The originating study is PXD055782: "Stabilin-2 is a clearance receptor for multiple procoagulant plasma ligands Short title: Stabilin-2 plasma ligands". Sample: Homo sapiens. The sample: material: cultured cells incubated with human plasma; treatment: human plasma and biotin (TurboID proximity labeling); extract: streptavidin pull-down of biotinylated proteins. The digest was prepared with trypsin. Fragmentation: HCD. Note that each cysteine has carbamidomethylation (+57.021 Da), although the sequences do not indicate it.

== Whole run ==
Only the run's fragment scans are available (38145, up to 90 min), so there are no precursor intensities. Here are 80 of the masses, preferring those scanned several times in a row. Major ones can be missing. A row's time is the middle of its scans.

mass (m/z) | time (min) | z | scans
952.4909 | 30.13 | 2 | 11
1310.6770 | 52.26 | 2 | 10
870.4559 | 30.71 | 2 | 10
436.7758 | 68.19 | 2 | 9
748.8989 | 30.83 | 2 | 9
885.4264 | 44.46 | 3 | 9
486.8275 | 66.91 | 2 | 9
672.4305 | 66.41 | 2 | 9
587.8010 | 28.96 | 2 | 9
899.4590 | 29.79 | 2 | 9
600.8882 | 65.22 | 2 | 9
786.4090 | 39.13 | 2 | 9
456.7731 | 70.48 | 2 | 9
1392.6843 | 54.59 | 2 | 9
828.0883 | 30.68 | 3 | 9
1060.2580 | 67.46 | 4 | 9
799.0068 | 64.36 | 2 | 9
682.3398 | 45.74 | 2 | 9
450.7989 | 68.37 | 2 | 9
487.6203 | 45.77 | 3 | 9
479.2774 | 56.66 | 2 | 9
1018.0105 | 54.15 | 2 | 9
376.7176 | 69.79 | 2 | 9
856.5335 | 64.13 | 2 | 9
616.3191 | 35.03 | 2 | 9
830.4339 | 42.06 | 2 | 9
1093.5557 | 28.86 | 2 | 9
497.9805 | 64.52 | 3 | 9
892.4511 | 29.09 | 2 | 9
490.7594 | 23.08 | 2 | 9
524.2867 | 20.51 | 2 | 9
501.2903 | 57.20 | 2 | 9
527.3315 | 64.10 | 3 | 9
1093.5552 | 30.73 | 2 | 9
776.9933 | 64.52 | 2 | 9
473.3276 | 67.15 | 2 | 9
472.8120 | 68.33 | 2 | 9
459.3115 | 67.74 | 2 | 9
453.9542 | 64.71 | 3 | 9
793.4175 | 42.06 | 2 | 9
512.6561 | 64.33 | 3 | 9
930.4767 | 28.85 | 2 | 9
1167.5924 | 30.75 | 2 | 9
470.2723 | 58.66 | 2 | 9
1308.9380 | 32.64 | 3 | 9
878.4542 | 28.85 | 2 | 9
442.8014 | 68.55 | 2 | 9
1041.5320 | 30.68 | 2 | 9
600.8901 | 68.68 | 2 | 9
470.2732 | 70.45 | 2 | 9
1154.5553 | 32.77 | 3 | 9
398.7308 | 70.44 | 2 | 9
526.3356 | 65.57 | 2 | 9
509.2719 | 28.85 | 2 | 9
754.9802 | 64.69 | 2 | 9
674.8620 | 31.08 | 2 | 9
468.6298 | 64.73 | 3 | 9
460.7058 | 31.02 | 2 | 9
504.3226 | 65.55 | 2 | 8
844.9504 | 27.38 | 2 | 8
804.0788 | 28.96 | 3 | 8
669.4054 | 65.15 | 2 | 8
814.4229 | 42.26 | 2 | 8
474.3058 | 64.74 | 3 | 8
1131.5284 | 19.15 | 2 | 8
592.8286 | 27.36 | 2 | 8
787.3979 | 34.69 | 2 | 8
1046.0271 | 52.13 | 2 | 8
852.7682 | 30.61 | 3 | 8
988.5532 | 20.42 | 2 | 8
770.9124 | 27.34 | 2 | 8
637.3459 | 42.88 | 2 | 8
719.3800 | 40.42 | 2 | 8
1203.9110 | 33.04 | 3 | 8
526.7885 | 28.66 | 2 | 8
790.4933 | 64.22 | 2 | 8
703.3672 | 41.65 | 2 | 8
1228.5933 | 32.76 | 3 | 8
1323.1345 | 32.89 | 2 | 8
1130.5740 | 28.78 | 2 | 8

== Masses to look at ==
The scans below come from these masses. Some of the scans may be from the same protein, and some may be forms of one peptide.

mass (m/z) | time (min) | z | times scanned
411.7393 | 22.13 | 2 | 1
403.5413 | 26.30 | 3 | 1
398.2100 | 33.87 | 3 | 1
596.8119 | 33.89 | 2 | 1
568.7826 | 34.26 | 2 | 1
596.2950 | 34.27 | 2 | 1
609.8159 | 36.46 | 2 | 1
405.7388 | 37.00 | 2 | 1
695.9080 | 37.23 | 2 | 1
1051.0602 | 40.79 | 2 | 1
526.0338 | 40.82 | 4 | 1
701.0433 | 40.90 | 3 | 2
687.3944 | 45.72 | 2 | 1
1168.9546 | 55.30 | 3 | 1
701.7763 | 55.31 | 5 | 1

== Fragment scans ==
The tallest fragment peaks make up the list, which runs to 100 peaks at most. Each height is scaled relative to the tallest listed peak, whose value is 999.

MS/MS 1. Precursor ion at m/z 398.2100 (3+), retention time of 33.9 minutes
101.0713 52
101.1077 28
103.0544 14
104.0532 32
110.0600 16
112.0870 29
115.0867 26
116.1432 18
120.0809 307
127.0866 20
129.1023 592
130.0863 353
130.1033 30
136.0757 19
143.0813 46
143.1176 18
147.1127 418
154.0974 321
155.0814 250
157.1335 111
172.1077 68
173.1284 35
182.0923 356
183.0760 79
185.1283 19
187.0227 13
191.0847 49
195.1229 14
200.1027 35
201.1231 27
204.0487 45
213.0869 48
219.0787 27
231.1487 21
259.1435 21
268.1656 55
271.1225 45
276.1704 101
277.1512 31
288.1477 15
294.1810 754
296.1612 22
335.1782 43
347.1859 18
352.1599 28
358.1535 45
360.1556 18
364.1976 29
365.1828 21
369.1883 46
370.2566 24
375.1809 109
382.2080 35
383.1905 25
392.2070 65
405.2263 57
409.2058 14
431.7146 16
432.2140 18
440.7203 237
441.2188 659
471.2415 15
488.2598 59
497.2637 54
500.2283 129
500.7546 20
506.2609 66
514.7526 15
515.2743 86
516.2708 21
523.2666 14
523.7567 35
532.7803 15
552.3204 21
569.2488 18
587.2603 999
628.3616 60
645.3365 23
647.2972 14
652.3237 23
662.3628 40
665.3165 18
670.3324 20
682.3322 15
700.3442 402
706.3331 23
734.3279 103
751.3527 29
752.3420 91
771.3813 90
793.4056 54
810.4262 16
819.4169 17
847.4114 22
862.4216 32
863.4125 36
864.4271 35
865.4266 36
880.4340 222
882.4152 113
Interpretation: QAISMRPDFK, very high, 99%
Fragment assignments:
  101.07 a1
  101.11 imm K
  104.05 imm M
  112.09 imm R-NH3
  120.08 imm F
  129.10 y1-H2O
  130.09 y1-NH3
  147.11 y1
  157.13 int. AI-CO
  172.11 a2
  173.13 int. IS-CO
  182.09 b2-H2O
  183.08 b2-NH3
  185.13 int. AI
  191.08 int. SM-CO
  200.10 b2
  201.12 int. IS
  213.09 int. PD
  219.08 int. SM
  276.17 y2-H2O
  277.15 y2-NH3
  288.15 int. MR
  294.18 y2
  296.16 b3-NH3
  335.18 b6-H2O++
  360.16 int. PDF
  369.19 int. RPD
  375.18 int. SMR
  382.21 b4-H2O
  383.19 b4-NH3
  392.21 parent-H2O+++
  409.21 y3
  431.71 y7-H2O++
  432.21 y7-H2O++ isotope
  440.72 y7++
  441.22 b8-H2O++
  497.26 y8++
  500.23 int. MRPD
  506.26 y4
  514.75 b9-H2O++
  523.76 b9++
  532.78 y9++
  645.34 y5-NH3
  662.36 y5
  670.33 b6-NH3
  793.41 y6
  862.42 y7-H2O
  863.41 y7-NH3
  880.43 y7
  882.42 b8-NH3

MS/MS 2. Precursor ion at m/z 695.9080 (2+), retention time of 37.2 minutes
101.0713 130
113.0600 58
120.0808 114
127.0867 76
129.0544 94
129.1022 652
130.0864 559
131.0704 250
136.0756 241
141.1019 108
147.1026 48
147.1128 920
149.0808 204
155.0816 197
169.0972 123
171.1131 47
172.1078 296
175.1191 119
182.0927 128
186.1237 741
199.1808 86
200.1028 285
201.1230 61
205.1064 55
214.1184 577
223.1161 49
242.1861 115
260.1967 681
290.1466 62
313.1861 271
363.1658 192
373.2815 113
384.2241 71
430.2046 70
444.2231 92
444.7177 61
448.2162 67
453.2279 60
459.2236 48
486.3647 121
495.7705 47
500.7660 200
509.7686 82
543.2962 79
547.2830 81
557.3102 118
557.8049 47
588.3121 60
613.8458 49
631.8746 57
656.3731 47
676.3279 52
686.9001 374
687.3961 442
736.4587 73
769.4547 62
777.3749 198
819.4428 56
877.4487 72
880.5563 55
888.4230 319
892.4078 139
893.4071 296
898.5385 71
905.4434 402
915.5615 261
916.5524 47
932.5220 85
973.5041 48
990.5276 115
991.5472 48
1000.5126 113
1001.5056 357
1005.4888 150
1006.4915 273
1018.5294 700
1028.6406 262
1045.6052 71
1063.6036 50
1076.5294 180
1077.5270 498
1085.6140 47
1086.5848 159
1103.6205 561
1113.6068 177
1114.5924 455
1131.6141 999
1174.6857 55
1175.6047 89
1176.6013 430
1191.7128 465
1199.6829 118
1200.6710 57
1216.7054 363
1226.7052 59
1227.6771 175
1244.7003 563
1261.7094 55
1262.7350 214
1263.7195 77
Interpretation: QAYISRGELLLK, very high, 99%
Fragment assignments:
  101.07 a1
  129.10 y1-H2O
  130.09 y1-NH3
  136.08 imm Y
  147.11 y1
  172.11 a2
  182.09 b2-H2O
  200.10 b2
  201.12 int. IS
  242.19 y2-H2O
  260.20 y2
  363.17 b3
  373.28 y3
  430.20 int. SRGE
  444.22 b8-H2O++
  444.72 b8-NH3++
  453.23 b8++
  459.22 b4-NH3
  486.36 y4
  500.77 b9-H2O++
  509.77 b9++
  557.31 b10-H2O++
  613.85 b11-H2O++
  631.87 y11++
  686.90 parent-H2O++
  687.40 parent-NH3++
  877.45 a8
  888.42 b8-NH3
  898.54 y8-NH3
  905.44 b8
  915.56 y8
  1000.51 b9-H2O
  1001.51 b9-NH3
  1018.53 b9
  1028.64 y9
  1103.62 a10
  1113.61 b10-H2O
  1114.59 b10-NH3
  1131.61 b10
  1174.69 y10-NH3
  1191.71 y10
  1216.71 a11
  1227.68 b11-NH3
  1244.70 b11
  1262.74 y11

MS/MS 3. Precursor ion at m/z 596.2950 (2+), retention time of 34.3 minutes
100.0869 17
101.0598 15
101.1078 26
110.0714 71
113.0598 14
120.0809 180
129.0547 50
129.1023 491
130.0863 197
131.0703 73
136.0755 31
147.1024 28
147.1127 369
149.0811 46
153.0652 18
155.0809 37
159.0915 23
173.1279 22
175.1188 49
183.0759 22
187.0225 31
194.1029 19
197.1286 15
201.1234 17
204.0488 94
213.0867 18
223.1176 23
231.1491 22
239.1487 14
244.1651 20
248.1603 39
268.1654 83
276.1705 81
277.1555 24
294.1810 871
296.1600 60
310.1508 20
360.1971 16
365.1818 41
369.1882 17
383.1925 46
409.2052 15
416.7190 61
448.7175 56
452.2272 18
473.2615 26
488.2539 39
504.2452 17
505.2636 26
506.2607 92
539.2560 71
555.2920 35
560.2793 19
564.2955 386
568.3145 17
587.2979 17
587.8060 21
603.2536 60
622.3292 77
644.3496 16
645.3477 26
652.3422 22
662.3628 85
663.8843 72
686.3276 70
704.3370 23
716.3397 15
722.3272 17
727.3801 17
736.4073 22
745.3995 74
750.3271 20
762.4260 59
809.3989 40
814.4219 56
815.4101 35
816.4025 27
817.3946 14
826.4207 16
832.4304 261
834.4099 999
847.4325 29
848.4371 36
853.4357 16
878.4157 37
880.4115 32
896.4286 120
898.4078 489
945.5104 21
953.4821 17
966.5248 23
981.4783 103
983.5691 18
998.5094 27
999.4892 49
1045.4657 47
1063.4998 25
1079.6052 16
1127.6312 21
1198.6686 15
Relative to scan 1, this peptide measures about 1.03 Da lighter. The peaks in common include scan 1's y1, y2, y3, y4 and y5.
Interpretation: (-17.03)-QAISM(+15.99)RPDFK, very high, 99%
Fragment assignments:
  101.11 imm K
  120.08 imm F
  129.10 y1-H2O
  130.09 y1-NH3
  147.11 y1
  155.08 a2
  173.13 int. IS-CO
  183.08 b2
  201.12 int. IS
  213.09 int. PD
  268.17 a3
  276.17 y2-H2O
  277.16 y2-NH3
  294.18 y2
  296.16 b3
  365.18 b4-H2O
  369.19 int. RPD
  383.19 b4
  409.21 y3
  416.72 y7-CH4SO++
  448.72 y7++
  473.26 y8-CH4SO++
  488.25 y4-H2O
  505.26 y8++
  506.26 y4
  564.30 parent-CH4SO++
  622.33 b6-CH4SO
  644.35 y5-H2O
  662.36 y5
  686.33 b6
  745.40 y6-CH4SO
  809.40 y6
  832.43 y7-CH4SO
  834.41 b8-CH4SO
  878.42 y7-H2O
  896.43 y7
  898.41 b8
  945.51 y8-CH4SO
  981.48 b9-CH4SO

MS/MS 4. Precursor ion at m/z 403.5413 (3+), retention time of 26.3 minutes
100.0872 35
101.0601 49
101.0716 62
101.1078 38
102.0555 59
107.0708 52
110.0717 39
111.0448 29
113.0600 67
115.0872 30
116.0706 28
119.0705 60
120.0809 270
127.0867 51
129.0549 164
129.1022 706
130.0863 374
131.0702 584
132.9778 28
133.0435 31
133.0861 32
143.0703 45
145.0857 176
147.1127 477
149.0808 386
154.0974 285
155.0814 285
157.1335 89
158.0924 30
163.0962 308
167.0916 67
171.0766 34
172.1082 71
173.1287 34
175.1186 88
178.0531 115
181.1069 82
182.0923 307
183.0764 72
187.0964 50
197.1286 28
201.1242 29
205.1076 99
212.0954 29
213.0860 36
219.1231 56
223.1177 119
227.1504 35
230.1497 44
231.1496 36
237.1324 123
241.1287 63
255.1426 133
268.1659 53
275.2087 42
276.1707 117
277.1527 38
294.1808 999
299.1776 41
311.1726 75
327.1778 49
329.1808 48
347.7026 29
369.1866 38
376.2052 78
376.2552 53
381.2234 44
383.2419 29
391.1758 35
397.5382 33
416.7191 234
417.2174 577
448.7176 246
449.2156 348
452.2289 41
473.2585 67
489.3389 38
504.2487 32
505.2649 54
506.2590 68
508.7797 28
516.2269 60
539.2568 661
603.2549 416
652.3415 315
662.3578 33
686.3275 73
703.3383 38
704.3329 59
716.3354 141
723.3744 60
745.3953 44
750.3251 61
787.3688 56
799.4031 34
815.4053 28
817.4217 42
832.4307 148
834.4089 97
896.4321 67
Relative to scan 1, the neutral mass is about 15.99 Da heavier. Recurring here: that scan's y1, y2, y4 and y5. Moved by the same mass, divided by the ion's charge: scan 1's y7 to 896.43, y7++ to 448.72, y8++ to 505.26.
Interpretation: QAISM(+15.99)RPDFK, very high, 99%
Fragment assignments:
  101.07 a1
  101.11 imm K
  120.08 imm F
  129.10 y1-H2O
  130.09 y1-NH3
  147.11 y1
  172.11 a2
  182.09 b2-H2O
  183.08 b2-NH3
  205.11 y3++
  276.17 y2-H2O
  277.15 y2-NH3
  294.18 y2
  369.19 int. RPD
  391.18 int. SM(+15.99)R
  397.54 parent-H2O+++
  416.72 y7-CH4SO++
  448.72 y7++
  449.22 b8-H2O++
  473.26 y8-CH4SO++
  505.26 y8++
  506.26 y4
  516.23 int. M(+15.99)RPD
  662.36 y5
  686.33 b6-NH3
  745.40 y6-CH4SO
  832.43 y7-CH4SO
  896.43 y7

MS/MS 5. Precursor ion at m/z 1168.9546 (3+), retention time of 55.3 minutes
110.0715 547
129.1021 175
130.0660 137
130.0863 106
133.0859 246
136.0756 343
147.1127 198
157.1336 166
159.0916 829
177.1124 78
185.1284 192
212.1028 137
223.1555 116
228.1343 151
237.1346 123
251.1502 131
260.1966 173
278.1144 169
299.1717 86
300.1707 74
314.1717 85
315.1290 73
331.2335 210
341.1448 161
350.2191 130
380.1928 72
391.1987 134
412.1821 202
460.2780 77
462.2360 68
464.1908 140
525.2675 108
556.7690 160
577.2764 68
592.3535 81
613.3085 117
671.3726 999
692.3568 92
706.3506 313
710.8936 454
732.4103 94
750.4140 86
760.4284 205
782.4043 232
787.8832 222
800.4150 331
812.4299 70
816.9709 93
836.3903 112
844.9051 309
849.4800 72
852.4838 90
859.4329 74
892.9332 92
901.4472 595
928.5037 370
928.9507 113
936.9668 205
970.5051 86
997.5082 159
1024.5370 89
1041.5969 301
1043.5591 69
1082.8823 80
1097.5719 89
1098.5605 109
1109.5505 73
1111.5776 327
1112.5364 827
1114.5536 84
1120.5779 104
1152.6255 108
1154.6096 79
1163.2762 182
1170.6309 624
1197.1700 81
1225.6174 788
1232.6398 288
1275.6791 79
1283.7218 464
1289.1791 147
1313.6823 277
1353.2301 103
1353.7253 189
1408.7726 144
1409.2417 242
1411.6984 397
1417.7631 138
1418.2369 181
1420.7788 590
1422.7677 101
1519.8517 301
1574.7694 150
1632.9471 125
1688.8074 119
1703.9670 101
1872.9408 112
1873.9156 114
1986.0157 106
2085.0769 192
Interpretation: ALELDRNNADLWYNLAIVHIELKEPNEALK, very high, 99%
Fragment assignments:
  110.07 imm H
  129.10 y1-H2O
  130.09 y1-NH3
  136.08 imm Y
  147.11 y1
  157.13 a2
  159.09 imm W
  185.13 b2
  212.10 int. PN
  223.16 int. HI-CO
  228.13 int. NL
  237.13 int. VH
  251.15 int. HI
  260.20 y2
  278.11 int. YN
  299.17 int. NLA
  300.17 int. LW
  314.17 b3
  315.13 int. NEA
  331.23 y3
  341.14 int. EPN
  350.22 int. IVH
  380.19 int. HIE
  391.20 int. YNL
  412.18 int. PNEA
  460.28 y4
  462.24 int. YNLA
  464.19 int. WYN
  525.27 int. PNEAL
  556.77 b10++
  577.28 int. LWYN
  613.31 b11++
  671.37 y6
  706.35 b12++
  710.89 y12++
  760.43 y13++
  782.40 y7-H2O
  787.88 b13++
  800.42 y7
  812.43 b7
  816.97 y14++
  836.39 b14-NH3++
  844.91 b14++
  852.48 y15++
  892.93 b15-NH3++
  901.45 b15++
  928.50 y8
  936.97 b16++
  997.51 b9
  1041.60 y9
  1111.58 b19++
  1112.54 b10
  1152.63 y10-H2O
  1163.28 parent-NH3+++
  1170.63 y10
  1197.17 y20++
  1225.62 b11
  1232.64 b21++
  1283.72 y11
  1289.18 b22++
  1353.23 b23++
  1353.73 b23++ isotope
  1409.24 b24-NH3++
  1411.70 b12
  1417.76 b24++
  1420.78 y12
  1519.85 y13
  1574.77 b13
  1632.95 y14
  1688.81 b14
  1703.97 y15
  1872.94 b16
  1986.02 b17
  2085.08 b18

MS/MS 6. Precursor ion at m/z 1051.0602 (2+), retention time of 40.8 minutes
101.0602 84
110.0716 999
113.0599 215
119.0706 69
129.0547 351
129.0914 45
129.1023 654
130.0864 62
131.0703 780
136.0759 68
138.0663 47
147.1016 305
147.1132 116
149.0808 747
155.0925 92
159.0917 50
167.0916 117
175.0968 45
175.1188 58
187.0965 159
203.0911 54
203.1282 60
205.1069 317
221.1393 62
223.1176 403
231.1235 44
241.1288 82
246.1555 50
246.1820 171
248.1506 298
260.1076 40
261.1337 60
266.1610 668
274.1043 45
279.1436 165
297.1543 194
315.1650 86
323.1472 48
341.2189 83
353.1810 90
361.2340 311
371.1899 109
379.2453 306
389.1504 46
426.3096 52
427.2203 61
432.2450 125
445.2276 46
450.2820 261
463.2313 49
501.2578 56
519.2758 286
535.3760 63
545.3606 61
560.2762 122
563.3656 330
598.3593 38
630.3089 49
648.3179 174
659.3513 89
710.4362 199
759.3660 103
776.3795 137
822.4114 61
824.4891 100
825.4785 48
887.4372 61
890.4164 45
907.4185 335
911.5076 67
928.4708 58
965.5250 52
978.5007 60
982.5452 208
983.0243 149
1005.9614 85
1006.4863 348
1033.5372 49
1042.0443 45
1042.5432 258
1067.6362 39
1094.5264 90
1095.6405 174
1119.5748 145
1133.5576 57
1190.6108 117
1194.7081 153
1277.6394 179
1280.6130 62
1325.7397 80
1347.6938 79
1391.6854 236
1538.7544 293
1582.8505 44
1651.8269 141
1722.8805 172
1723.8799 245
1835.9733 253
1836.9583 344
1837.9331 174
Interpretation: HKLALFNSAIVMQESGEVK, very high, 99%
Fragment assignments:
  110.07 imm H
  129.10 y1-H2O
  130.09 y1-NH3
  147.11 y1
  246.18 y2
  248.15 b2-H2O
  260.11 int. MQ
  266.16 b2
  274.10 int. ESG
  361.23 b3-H2O
  379.25 b3
  389.15 int. MQE
  426.31 int. KLAL
  432.25 y4
  450.28 b4
  519.28 y5
  545.36 b5-H2O
  563.37 b5
  630.31 y6-H2O
  648.32 y6
  710.44 b6
  776.38 y7
  907.42 y8
  911.51 b8
  928.47 b17++
  965.53 b9-NH3
  982.55 b9
  1006.49 y9
  1042.04 parent-H2O++
  1042.54 parent-NH3++
  1067.64 a10
  1095.64 b10
  1119.57 y10
  1190.61 y11
  1194.71 b11
  1277.64 y12
  1325.74 b12
  1391.69 y13
  1538.75 y14
  1582.85 b14
  1651.83 y15
  1722.88 y16
  1723.88 y16 isotope
  1835.97 y17
  1837.93 b17-H2O

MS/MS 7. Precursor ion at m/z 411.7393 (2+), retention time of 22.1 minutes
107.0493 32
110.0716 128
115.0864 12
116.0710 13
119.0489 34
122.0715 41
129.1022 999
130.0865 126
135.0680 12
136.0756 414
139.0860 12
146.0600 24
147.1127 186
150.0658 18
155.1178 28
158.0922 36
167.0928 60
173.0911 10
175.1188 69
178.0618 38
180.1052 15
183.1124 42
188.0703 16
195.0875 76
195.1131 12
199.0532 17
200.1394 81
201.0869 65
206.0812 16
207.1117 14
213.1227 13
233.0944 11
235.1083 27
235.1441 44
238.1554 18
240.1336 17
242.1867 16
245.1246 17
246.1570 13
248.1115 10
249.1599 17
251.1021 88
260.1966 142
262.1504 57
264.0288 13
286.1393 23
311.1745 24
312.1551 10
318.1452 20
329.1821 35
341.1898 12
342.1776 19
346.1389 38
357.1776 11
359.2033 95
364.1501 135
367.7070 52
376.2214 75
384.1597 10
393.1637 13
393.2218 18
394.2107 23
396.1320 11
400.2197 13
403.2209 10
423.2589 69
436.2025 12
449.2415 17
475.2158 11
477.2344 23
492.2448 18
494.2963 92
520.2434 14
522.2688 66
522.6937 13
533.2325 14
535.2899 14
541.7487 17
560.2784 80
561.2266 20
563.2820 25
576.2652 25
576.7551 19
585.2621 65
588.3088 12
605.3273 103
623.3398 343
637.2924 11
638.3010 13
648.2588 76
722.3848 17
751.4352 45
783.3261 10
Interpretation: AKEAYLK, very high, 99%
Fragment assignments:
  129.10 y1-H2O
  130.09 y1-NH3
  136.08 imm Y
  147.11 y1
  183.11 b2-NH3
  200.14 b2
  242.19 y2-H2O
  260.20 y2
  311.17 b3-H2O
  312.16 b3-NH3
  329.18 b3
  346.14 int. EAY-H2O
  364.15 int. EAY
  367.71 y6-NH3++
  376.22 y6++
  400.22 b4
  423.26 y3
  477.23 int. EAYL
  492.24 int. KEAY
  494.30 y4
  535.29 a5
  563.28 b5
  605.33 y5-H2O
  623.34 y5
  751.44 y6

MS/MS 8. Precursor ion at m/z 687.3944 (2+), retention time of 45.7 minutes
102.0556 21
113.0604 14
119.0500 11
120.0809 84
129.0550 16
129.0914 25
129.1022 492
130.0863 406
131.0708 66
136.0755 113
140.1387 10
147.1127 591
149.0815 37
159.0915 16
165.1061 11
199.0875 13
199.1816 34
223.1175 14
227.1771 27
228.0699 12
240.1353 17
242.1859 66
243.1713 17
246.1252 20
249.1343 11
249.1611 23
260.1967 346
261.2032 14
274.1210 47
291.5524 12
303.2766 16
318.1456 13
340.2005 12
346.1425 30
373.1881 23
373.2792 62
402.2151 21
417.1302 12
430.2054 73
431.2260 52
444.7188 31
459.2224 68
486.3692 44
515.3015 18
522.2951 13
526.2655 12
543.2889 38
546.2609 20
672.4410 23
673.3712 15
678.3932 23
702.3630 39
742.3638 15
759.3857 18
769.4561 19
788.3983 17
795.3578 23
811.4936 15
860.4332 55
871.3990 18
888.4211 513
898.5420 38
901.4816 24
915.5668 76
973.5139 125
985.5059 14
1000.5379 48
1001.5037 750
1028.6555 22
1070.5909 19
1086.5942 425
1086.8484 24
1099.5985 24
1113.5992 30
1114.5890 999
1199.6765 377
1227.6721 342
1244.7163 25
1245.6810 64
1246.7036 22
Against scan 2, this peptide measures about 17.03 Da lighter. Recurring here: scan 2's y1, y2, y3, y4, y8 and y9. Moved by the same mass, divided by the ion's charge: that scan's b3 to 346.14, b8 to 888.42, b8++ to 444.72, b9 to 1001.50, b10 to 1114.59.
Interpretation: (-17.03)-QAYISRGELLLK, very high, 99%
Fragment assignments:
  102.06 imm E
  129.10 y1-H2O
  130.09 y1-NH3
  136.08 imm Y
  147.11 y1
  199.18 int. LL-CO
  227.18 int. LL
  242.19 y2-H2O
  243.17 y2-NH3
  260.20 y2
  318.15 a3
  346.14 b3
  373.28 y3
  430.21 int. SRGE
  444.72 b8++
  459.22 b4
  486.37 y4
  546.26 b5
  672.44 y6
  678.39 parent-H2O++
  702.36 b6
  742.36 b7-NH3
  759.39 b7
  811.49 y7-NH3
  860.43 a8
  871.40 b8-NH3
  888.42 b8
  898.54 y8-NH3
  915.57 y8
  973.51 a9
  1001.50 b9
  1028.66 y9
  1086.59 a10
  1114.59 b10
  1199.68 a11
  1227.67 b11
  1244.72 y11-H2O

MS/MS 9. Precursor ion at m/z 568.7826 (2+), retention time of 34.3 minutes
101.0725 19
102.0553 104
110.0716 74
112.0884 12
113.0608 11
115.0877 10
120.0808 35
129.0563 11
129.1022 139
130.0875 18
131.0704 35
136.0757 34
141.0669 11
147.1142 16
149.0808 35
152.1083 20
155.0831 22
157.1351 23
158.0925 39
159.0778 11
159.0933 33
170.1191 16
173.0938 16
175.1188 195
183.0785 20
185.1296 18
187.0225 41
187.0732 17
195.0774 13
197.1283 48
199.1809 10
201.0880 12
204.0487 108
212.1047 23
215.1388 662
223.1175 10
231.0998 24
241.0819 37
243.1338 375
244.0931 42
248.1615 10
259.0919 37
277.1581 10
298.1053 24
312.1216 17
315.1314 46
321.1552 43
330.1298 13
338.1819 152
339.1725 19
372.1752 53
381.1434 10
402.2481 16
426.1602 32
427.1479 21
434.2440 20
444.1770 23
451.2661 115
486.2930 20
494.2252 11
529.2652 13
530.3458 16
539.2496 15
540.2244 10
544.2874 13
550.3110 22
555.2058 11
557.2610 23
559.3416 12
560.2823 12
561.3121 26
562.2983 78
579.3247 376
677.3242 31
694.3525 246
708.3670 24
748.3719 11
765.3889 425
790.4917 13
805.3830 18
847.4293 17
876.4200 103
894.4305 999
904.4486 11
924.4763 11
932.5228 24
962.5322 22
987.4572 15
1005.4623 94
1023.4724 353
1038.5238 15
Interpretation: LEEADQLYR, very high, 99%
Fragment assignments:
  102.06 imm E
  112.09 imm R-NH3
  136.08 imm Y
  158.09 y1-NH3
  159.08 int. AD-CO
  173.09 int. EA-CO
  175.12 y1
  187.07 int. AD
  201.09 int. EA
  215.14 a2
  241.08 int. EE-H2O
  243.13 b2
  244.09 int. DQ
  259.09 int. EE
  312.12 int. EEA-H2O
  315.13 int. ADQ
  321.16 y2-NH3
  330.13 int. EEA
  338.18 y2
  372.18 b3
  434.24 y3-NH3
  451.27 y3
  540.22 b5-H2O
  561.31 y4-H2O
  562.30 y4-NH3
  579.32 y4
  677.32 y5-NH3
  694.35 y5
  765.39 y6
  876.42 y7-H2O
  894.43 y7
  1005.46 y8-H2O
  1023.47 y8

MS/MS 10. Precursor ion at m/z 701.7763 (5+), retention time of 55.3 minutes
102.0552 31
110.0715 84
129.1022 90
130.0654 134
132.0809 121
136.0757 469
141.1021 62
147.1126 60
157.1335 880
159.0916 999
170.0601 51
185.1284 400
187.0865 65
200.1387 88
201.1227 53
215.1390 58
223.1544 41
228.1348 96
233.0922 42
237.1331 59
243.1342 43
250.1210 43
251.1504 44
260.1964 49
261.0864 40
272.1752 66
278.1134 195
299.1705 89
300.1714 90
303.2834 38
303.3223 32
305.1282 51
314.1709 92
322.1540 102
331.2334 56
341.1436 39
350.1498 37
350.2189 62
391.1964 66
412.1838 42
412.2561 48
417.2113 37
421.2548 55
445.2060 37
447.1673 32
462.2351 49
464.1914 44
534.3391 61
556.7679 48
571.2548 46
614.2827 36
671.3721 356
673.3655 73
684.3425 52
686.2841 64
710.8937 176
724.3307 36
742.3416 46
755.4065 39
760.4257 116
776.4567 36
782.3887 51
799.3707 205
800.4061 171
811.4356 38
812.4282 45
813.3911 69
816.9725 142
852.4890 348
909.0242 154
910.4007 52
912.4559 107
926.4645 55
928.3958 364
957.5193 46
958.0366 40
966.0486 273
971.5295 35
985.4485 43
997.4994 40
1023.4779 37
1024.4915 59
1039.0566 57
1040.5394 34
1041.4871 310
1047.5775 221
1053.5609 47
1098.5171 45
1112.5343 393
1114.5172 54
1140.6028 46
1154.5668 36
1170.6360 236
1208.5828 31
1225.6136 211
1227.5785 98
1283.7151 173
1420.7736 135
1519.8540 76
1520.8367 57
Same neutral mass as scan 5, at another charge and at about the same time. The peaks in common include that scan's y10, y11, y12, y12++, y13, y13++, y14++ and y15++.
Interpretation: ALELDRNNADLWYNLAIVHIELKEPNEALK, very high, 99%
Fragment assignments:
  102.06 imm E
  110.07 imm H
  129.10 y1-H2O
  136.08 imm Y
  147.11 y1
  157.13 a2
  159.09 imm W
  185.13 b2
  200.14 int. NL-CO
  215.14 int. LE-CO
  223.15 int. HI-CO
  228.13 int. NL
  237.13 int. VH
  243.13 int. LE
  251.15 int. HI
  260.20 y2
  272.18 int. LW-CO
  278.11 int. YN
  299.17 int. NLA
  300.17 int. LW
  314.17 b3
  322.15 int. WY-CO
  331.23 y3
  341.14 int. EPN
  350.15 int. WY
  350.22 int. IVH
  391.20 int. YNL
  412.18 int. PNEA
  412.26 int. NLAI
  421.25 int. AIVH
  462.24 int. YNLA
  464.19 int. WYN
  556.77 b10++
  671.37 y6
  710.89 y12++
  760.43 y13++
  800.41 y7
  812.43 b7
  816.97 y14++
  852.49 y15++
  909.02 y16++
  926.46 b8
  966.05 y17++
  997.50 b9
  1039.06 y18-NH3++
  1047.58 y18++
  1112.53 b10
  1170.64 y10
  1208.58 b11-NH3
  1225.61 b11
  1283.72 y11
  1420.77 y12
  1519.85 y13

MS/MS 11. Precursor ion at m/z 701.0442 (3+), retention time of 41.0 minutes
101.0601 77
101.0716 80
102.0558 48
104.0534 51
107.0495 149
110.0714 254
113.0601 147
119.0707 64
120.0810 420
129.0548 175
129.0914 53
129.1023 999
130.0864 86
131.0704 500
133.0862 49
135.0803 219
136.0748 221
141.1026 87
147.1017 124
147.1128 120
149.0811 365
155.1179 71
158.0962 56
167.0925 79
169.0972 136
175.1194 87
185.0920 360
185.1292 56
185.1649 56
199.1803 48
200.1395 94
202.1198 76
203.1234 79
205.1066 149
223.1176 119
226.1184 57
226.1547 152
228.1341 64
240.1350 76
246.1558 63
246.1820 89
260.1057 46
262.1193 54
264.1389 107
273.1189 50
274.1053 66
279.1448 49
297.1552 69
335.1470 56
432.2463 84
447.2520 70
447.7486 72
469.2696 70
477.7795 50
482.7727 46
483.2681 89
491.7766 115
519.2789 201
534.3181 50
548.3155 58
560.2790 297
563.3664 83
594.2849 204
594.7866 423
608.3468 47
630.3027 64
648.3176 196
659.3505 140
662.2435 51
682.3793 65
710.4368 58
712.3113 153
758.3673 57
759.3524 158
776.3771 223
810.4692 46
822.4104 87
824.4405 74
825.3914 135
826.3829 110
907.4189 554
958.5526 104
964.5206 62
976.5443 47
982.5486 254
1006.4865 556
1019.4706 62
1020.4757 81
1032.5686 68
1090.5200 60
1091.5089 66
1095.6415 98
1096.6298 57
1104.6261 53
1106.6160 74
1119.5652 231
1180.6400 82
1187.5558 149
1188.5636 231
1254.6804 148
The same neutral mass as scan 6, in a different charge state and at about the same time. Shared peaks include scan 6's y2, y4, y5, y6, y7, y8, y9 and y10.
Interpretation: HKLALFNSAIVMQESGEVK, very high, 99%
Fragment assignments:
  101.07 imm Q
  102.06 imm E
  104.05 imm M
  110.07 imm H
  120.08 imm F
  129.10 y1-H2O
  130.09 y1-NH3
  147.11 y1
  246.18 y2
  273.12 int. NSA
  274.11 int. ESG
  432.25 y4
  447.25 b8-H2O++
  447.75 b8-NH3++
  482.77 b9-H2O++
  483.27 b9-NH3++
  491.78 b9++
  519.28 y5
  548.32 b10++
  560.28 y10++
  563.37 b5
  630.30 y6-H2O
  648.32 y6
  710.44 b6
  758.37 y7-H2O
  759.35 y7-NH3
  776.38 y7
  907.42 y8
  964.52 b9-H2O
  982.55 b9
  1006.49 y9
  1095.64 b10
  1119.57 y10

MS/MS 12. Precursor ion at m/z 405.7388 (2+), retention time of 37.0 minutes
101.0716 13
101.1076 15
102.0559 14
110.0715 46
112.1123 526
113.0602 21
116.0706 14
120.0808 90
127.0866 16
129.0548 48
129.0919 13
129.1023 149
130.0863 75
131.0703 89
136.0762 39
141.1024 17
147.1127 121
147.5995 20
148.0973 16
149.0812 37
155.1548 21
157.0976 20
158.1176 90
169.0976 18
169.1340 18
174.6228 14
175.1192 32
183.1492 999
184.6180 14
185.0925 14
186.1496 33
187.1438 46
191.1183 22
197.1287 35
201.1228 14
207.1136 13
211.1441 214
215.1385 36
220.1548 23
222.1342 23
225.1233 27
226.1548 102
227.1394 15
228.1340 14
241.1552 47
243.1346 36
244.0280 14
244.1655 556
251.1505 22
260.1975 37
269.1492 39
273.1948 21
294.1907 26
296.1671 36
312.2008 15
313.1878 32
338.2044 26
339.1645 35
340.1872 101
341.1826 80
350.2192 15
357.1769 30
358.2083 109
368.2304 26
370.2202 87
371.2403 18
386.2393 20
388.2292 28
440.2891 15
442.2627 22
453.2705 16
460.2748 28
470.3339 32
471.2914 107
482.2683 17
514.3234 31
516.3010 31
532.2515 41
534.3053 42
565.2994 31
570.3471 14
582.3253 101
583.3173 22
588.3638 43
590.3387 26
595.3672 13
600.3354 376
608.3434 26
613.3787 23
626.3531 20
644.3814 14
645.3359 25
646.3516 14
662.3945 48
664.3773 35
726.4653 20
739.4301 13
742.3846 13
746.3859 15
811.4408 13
Interpretation: unidentified

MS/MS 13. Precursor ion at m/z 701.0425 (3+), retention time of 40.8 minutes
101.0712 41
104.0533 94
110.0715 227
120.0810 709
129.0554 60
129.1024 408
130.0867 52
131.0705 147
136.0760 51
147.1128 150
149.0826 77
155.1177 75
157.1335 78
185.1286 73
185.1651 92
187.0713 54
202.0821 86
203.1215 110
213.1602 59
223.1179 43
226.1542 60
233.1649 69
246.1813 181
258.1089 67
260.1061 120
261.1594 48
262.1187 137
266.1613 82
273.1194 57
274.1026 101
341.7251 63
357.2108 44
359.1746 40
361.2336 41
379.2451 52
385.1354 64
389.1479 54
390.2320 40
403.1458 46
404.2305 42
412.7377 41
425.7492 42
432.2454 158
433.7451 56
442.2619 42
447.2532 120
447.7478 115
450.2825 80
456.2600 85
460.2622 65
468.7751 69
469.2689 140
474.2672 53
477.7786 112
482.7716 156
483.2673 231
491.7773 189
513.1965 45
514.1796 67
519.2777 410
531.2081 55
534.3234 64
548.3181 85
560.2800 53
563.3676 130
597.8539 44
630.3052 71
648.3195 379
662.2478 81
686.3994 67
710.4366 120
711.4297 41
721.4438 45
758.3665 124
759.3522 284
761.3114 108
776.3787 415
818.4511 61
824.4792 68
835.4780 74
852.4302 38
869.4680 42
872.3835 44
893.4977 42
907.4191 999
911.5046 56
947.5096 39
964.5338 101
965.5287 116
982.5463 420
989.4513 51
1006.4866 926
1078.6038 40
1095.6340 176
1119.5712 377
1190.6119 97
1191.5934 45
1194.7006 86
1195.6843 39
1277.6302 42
Same neutral mass as scan 6, at another charge and at about the same time. Shared peaks include that scan's y5, y6, y7, y8, y9, y10, y11 and y12.
Interpretation: HKLALFNSAIVMQESGEVK, very high, 99%
Fragment assignments:
  101.07 imm Q
  104.05 imm M
  110.07 imm H
  120.08 imm F
  129.10 y1-H2O
  130.09 y1-NH3
  147.11 y1
  157.13 int. LA-CO
  185.13 int. LA
  185.17 int. IV-CO
  187.07 int. GE
  202.08 int. NS
  213.16 int. IV
  233.16 int. LF-CO
  246.18 y2
  258.11 int. QE
  260.11 int. MQ
  261.16 int. LF
  262.12 int. FN
  266.16 b2
  273.12 int. NSA
  274.10 int. ESG
  357.21 y3-H2O
  359.17 int. VMQ
  361.23 b3-H2O
  379.25 b3
  389.15 int. MQE
  403.15 int. ESGE
  404.23 b7-NH3++
  432.25 y4
  447.25 b8-H2O++
  447.75 b8-NH3++
  450.28 b4
  456.26 b8++
  482.77 b9-H2O++
  483.27 b9-NH3++
  491.78 b9++
  519.28 y5
  548.32 b10++
  563.37 b5
  597.85 b11++
  630.31 y6-H2O
  648.32 y6
  710.44 b6
  758.37 y7-H2O
  759.35 y7-NH3
  776.38 y7
  824.48 b7
  893.50 b8-H2O
  907.42 y8
  911.50 b8
  964.53 b9-H2O
  965.53 b9-NH3
  982.55 b9
  1006.49 y9
  1078.60 b10-NH3
  1095.63 b10
  1119.57 y10
  1190.61 y11
  1194.70 b11
  1277.63 y12

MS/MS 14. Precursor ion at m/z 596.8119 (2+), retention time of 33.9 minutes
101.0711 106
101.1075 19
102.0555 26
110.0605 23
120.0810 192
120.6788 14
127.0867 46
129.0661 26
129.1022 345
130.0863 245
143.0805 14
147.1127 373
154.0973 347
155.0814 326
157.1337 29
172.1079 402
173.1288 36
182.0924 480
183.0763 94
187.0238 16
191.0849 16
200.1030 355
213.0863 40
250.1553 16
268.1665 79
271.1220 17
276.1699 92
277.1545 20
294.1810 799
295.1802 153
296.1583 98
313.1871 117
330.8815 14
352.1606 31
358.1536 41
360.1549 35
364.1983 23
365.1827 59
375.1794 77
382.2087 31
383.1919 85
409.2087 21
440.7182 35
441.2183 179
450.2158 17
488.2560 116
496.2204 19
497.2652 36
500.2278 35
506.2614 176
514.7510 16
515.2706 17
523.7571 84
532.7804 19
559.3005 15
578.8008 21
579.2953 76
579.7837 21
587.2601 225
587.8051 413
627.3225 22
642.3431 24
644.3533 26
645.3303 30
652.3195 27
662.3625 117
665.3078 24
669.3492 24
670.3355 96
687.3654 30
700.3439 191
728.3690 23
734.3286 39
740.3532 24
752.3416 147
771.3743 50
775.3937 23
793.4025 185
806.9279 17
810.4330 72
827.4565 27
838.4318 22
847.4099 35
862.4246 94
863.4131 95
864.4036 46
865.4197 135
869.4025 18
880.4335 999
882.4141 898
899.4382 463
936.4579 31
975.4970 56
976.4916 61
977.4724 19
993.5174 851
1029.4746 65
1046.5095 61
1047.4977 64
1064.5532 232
The same neutral mass as scan 1, at another charge and at about the same time. Shared peaks include scan 1's y3, y4, y5, y6, y7, y7++, y8++ and y9++.
Interpretation: QAISMRPDFK, very high, 99%
Fragment assignments:
  101.07 a1
  101.11 imm K
  120.08 imm F
  129.10 y1-H2O
  130.09 y1-NH3
  147.11 y1
  172.11 a2
  182.09 b2-H2O
  183.08 b2-NH3
  200.10 b2
  213.09 int. PD
  276.17 y2-H2O
  277.15 y2-NH3
  294.18 y2
  296.16 b3-NH3
  313.19 b3
  360.15 int. PDF
  375.18 int. SMR
  382.21 b4-H2O
  383.19 b4-NH3
  409.21 y3
  440.72 y7++
  441.22 b8-H2O++
  497.27 y8++
  500.23 int. MRPD
  506.26 y4
  514.75 b9-H2O++
  523.76 b9++
  532.78 y9++
  587.81 parent-H2O++
  644.35 y5-H2O
  645.33 y5-NH3
  662.36 y5
  669.35 b6-H2O
  670.34 b6-NH3
  687.37 b6
  775.39 y6-H2O
  793.40 y6
  862.42 y7-H2O
  863.41 y7-NH3
  880.43 y7
  882.41 b8-NH3
  899.44 b8
  976.49 y8-NH3
  993.52 y8
  1029.47 b9-NH3
  1046.51 b9
  1064.55 y9

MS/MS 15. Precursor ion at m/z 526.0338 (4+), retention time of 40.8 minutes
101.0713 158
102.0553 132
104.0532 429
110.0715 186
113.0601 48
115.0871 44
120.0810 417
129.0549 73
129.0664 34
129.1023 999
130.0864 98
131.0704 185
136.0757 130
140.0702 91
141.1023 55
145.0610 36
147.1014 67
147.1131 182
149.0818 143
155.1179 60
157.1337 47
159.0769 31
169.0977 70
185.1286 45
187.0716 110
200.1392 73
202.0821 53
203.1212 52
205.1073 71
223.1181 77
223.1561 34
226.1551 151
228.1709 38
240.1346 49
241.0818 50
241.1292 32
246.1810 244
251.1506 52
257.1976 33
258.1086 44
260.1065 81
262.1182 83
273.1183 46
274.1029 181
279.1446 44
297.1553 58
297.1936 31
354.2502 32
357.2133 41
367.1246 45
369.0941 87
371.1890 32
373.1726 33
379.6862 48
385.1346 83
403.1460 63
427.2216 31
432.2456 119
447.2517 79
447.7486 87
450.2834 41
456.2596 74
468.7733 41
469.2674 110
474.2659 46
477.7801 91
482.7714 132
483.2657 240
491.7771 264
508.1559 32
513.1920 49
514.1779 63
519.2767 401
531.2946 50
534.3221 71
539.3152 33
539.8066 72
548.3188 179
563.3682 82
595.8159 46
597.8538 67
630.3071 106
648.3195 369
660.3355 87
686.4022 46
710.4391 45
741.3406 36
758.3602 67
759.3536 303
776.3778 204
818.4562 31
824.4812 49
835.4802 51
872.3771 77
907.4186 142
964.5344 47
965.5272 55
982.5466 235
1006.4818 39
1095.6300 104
The same neutral mass as scan 6, at another charge and at about the same time. Recurring here: scan 6's y1, y2, y4, y5, y6, y7, y8 and y9.
Interpretation: HKLALFNSAIVMQESGEVK, very high, 99%
Fragment assignments:
  101.07 imm Q
  102.06 imm E
  104.05 imm M
  110.07 imm H
  120.08 imm F
  129.10 y1-H2O
  130.09 y1-NH3
  145.06 int. SG
  147.11 y1
  157.13 int. LA-CO
  159.08 int. SA
  185.13 int. LA
  187.07 int. GE
  202.08 int. NS
  228.17 y2-H2O
  246.18 y2
  258.11 int. QE
  260.11 int. MQ
  262.12 int. FN
  273.12 int. NSA
  274.10 int. ESG
  357.21 y3-H2O
  373.17 int. SGEV
  379.69 y7-H2O++
  403.15 int. ESGE
  432.25 y4
  447.25 b8-H2O++
  447.75 b8-NH3++
  450.28 b4
  456.26 b8++
  482.77 b9-H2O++
  483.27 b9-NH3++
  491.78 b9++
  519.28 y5
  539.32 b10-H2O++
  539.81 b10-NH3++
  548.32 b10++
  563.37 b5
  597.85 b11++
  630.31 y6-H2O
  648.32 y6
  710.44 b6
  759.35 y7-NH3
  776.38 y7
  824.48 b7
  907.42 y8
  964.53 b9-H2O
  965.53 b9-NH3
  982.55 b9
  1006.48 y9
  1095.63 b10

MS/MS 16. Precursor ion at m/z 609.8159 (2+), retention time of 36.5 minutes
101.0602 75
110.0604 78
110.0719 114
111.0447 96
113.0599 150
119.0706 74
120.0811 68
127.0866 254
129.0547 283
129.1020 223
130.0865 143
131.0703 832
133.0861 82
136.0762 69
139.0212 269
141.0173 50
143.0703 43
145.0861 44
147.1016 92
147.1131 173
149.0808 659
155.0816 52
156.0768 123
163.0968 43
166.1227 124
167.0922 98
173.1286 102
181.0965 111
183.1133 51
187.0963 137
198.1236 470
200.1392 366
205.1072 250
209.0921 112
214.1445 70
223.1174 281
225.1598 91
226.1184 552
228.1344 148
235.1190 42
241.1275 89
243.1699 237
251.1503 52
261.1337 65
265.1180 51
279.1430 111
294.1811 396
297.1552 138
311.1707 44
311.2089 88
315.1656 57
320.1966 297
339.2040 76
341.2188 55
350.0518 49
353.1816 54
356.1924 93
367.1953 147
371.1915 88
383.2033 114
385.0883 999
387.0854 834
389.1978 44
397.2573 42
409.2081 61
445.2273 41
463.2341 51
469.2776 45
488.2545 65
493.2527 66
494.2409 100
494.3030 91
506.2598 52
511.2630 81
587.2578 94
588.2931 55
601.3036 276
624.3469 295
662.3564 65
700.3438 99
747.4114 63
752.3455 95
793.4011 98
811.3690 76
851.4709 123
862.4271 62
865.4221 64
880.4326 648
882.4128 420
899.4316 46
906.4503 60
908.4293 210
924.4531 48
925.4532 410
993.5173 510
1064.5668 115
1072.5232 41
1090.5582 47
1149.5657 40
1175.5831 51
Compared with scan 14, this peptide measures about 26.01 Da heavier. Recurring here: scan 14's y1, y2, y3, y4, y5, y6, y7 and y8. Moved by the same mass: that scan's b2 to 226.12, b3 to 339.20, b8 to 925.45, b9 to 1072.52.
Interpretation: (+26.02)-QAISMRPDFK, high, 85%; or other, very low, 15%
Fragment assignments:
  120.08 imm F
  127.09 a1
  129.10 y1-H2O
  130.09 y1-NH3
  147.11 y1
  155.08 b1
  198.12 a2
  209.09 b2-NH3
  226.12 b2
  294.18 y2
  311.21 a3
  339.20 b3
  409.21 y3
  463.23 b8++
  488.25 y4-H2O
  506.26 y4
  601.30 parent-NH3++
  662.36 y5
  793.40 y6
  862.43 y7-H2O
  880.43 y7
  908.43 b8-NH3
  925.45 b8
  993.52 y8
  1072.52 b9

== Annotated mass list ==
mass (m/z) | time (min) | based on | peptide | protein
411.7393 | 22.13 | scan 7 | AKEAYLK | TMTC3
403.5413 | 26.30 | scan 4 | QAISM(+15.99)RPDFK | TMTC3
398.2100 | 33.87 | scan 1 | QAISMRPDFK | TMTC3
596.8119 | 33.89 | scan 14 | QAISMRPDFK | TMTC3
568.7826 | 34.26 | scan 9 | LEEADQLYR | TMTC3
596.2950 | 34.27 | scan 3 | (-17.03)-QAISM(+15.99)RPDFK | TMTC3
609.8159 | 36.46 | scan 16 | (+26.02)-QAISMRPDFK | TMTC3
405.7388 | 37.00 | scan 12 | unknown | -
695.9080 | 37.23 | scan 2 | QAYISRGELLLK | TMTC3
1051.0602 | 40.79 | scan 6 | HKLALFNSAIVMQESGEVK | TMTC3
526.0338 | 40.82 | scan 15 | HKLALFNSAIVMQESGEVK | TMTC3
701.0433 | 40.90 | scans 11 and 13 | HKLALFNSAIVMQESGEVK | TMTC3
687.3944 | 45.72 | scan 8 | (-17.03)-QAYISRGELLLK | TMTC3
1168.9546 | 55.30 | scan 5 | ALELDRNNADLWYNLAIVHIELKEPNEALK | TMTC3
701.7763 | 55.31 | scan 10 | ALELDRNNADLWYNLAIVHIELKEPNEALK | TMTC3

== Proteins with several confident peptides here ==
- Scans 1, 2, 3, 4, 5, 6, 7, 8, 9, 10, 11, 13, 14, 15 and 16: 6 peptides of Protein O-mannosyl-transferase TMTC3 (TMTC3, Q6ZXV5). These scans cover residues 545-575, 582-618 and 631-649 of its 915 residues.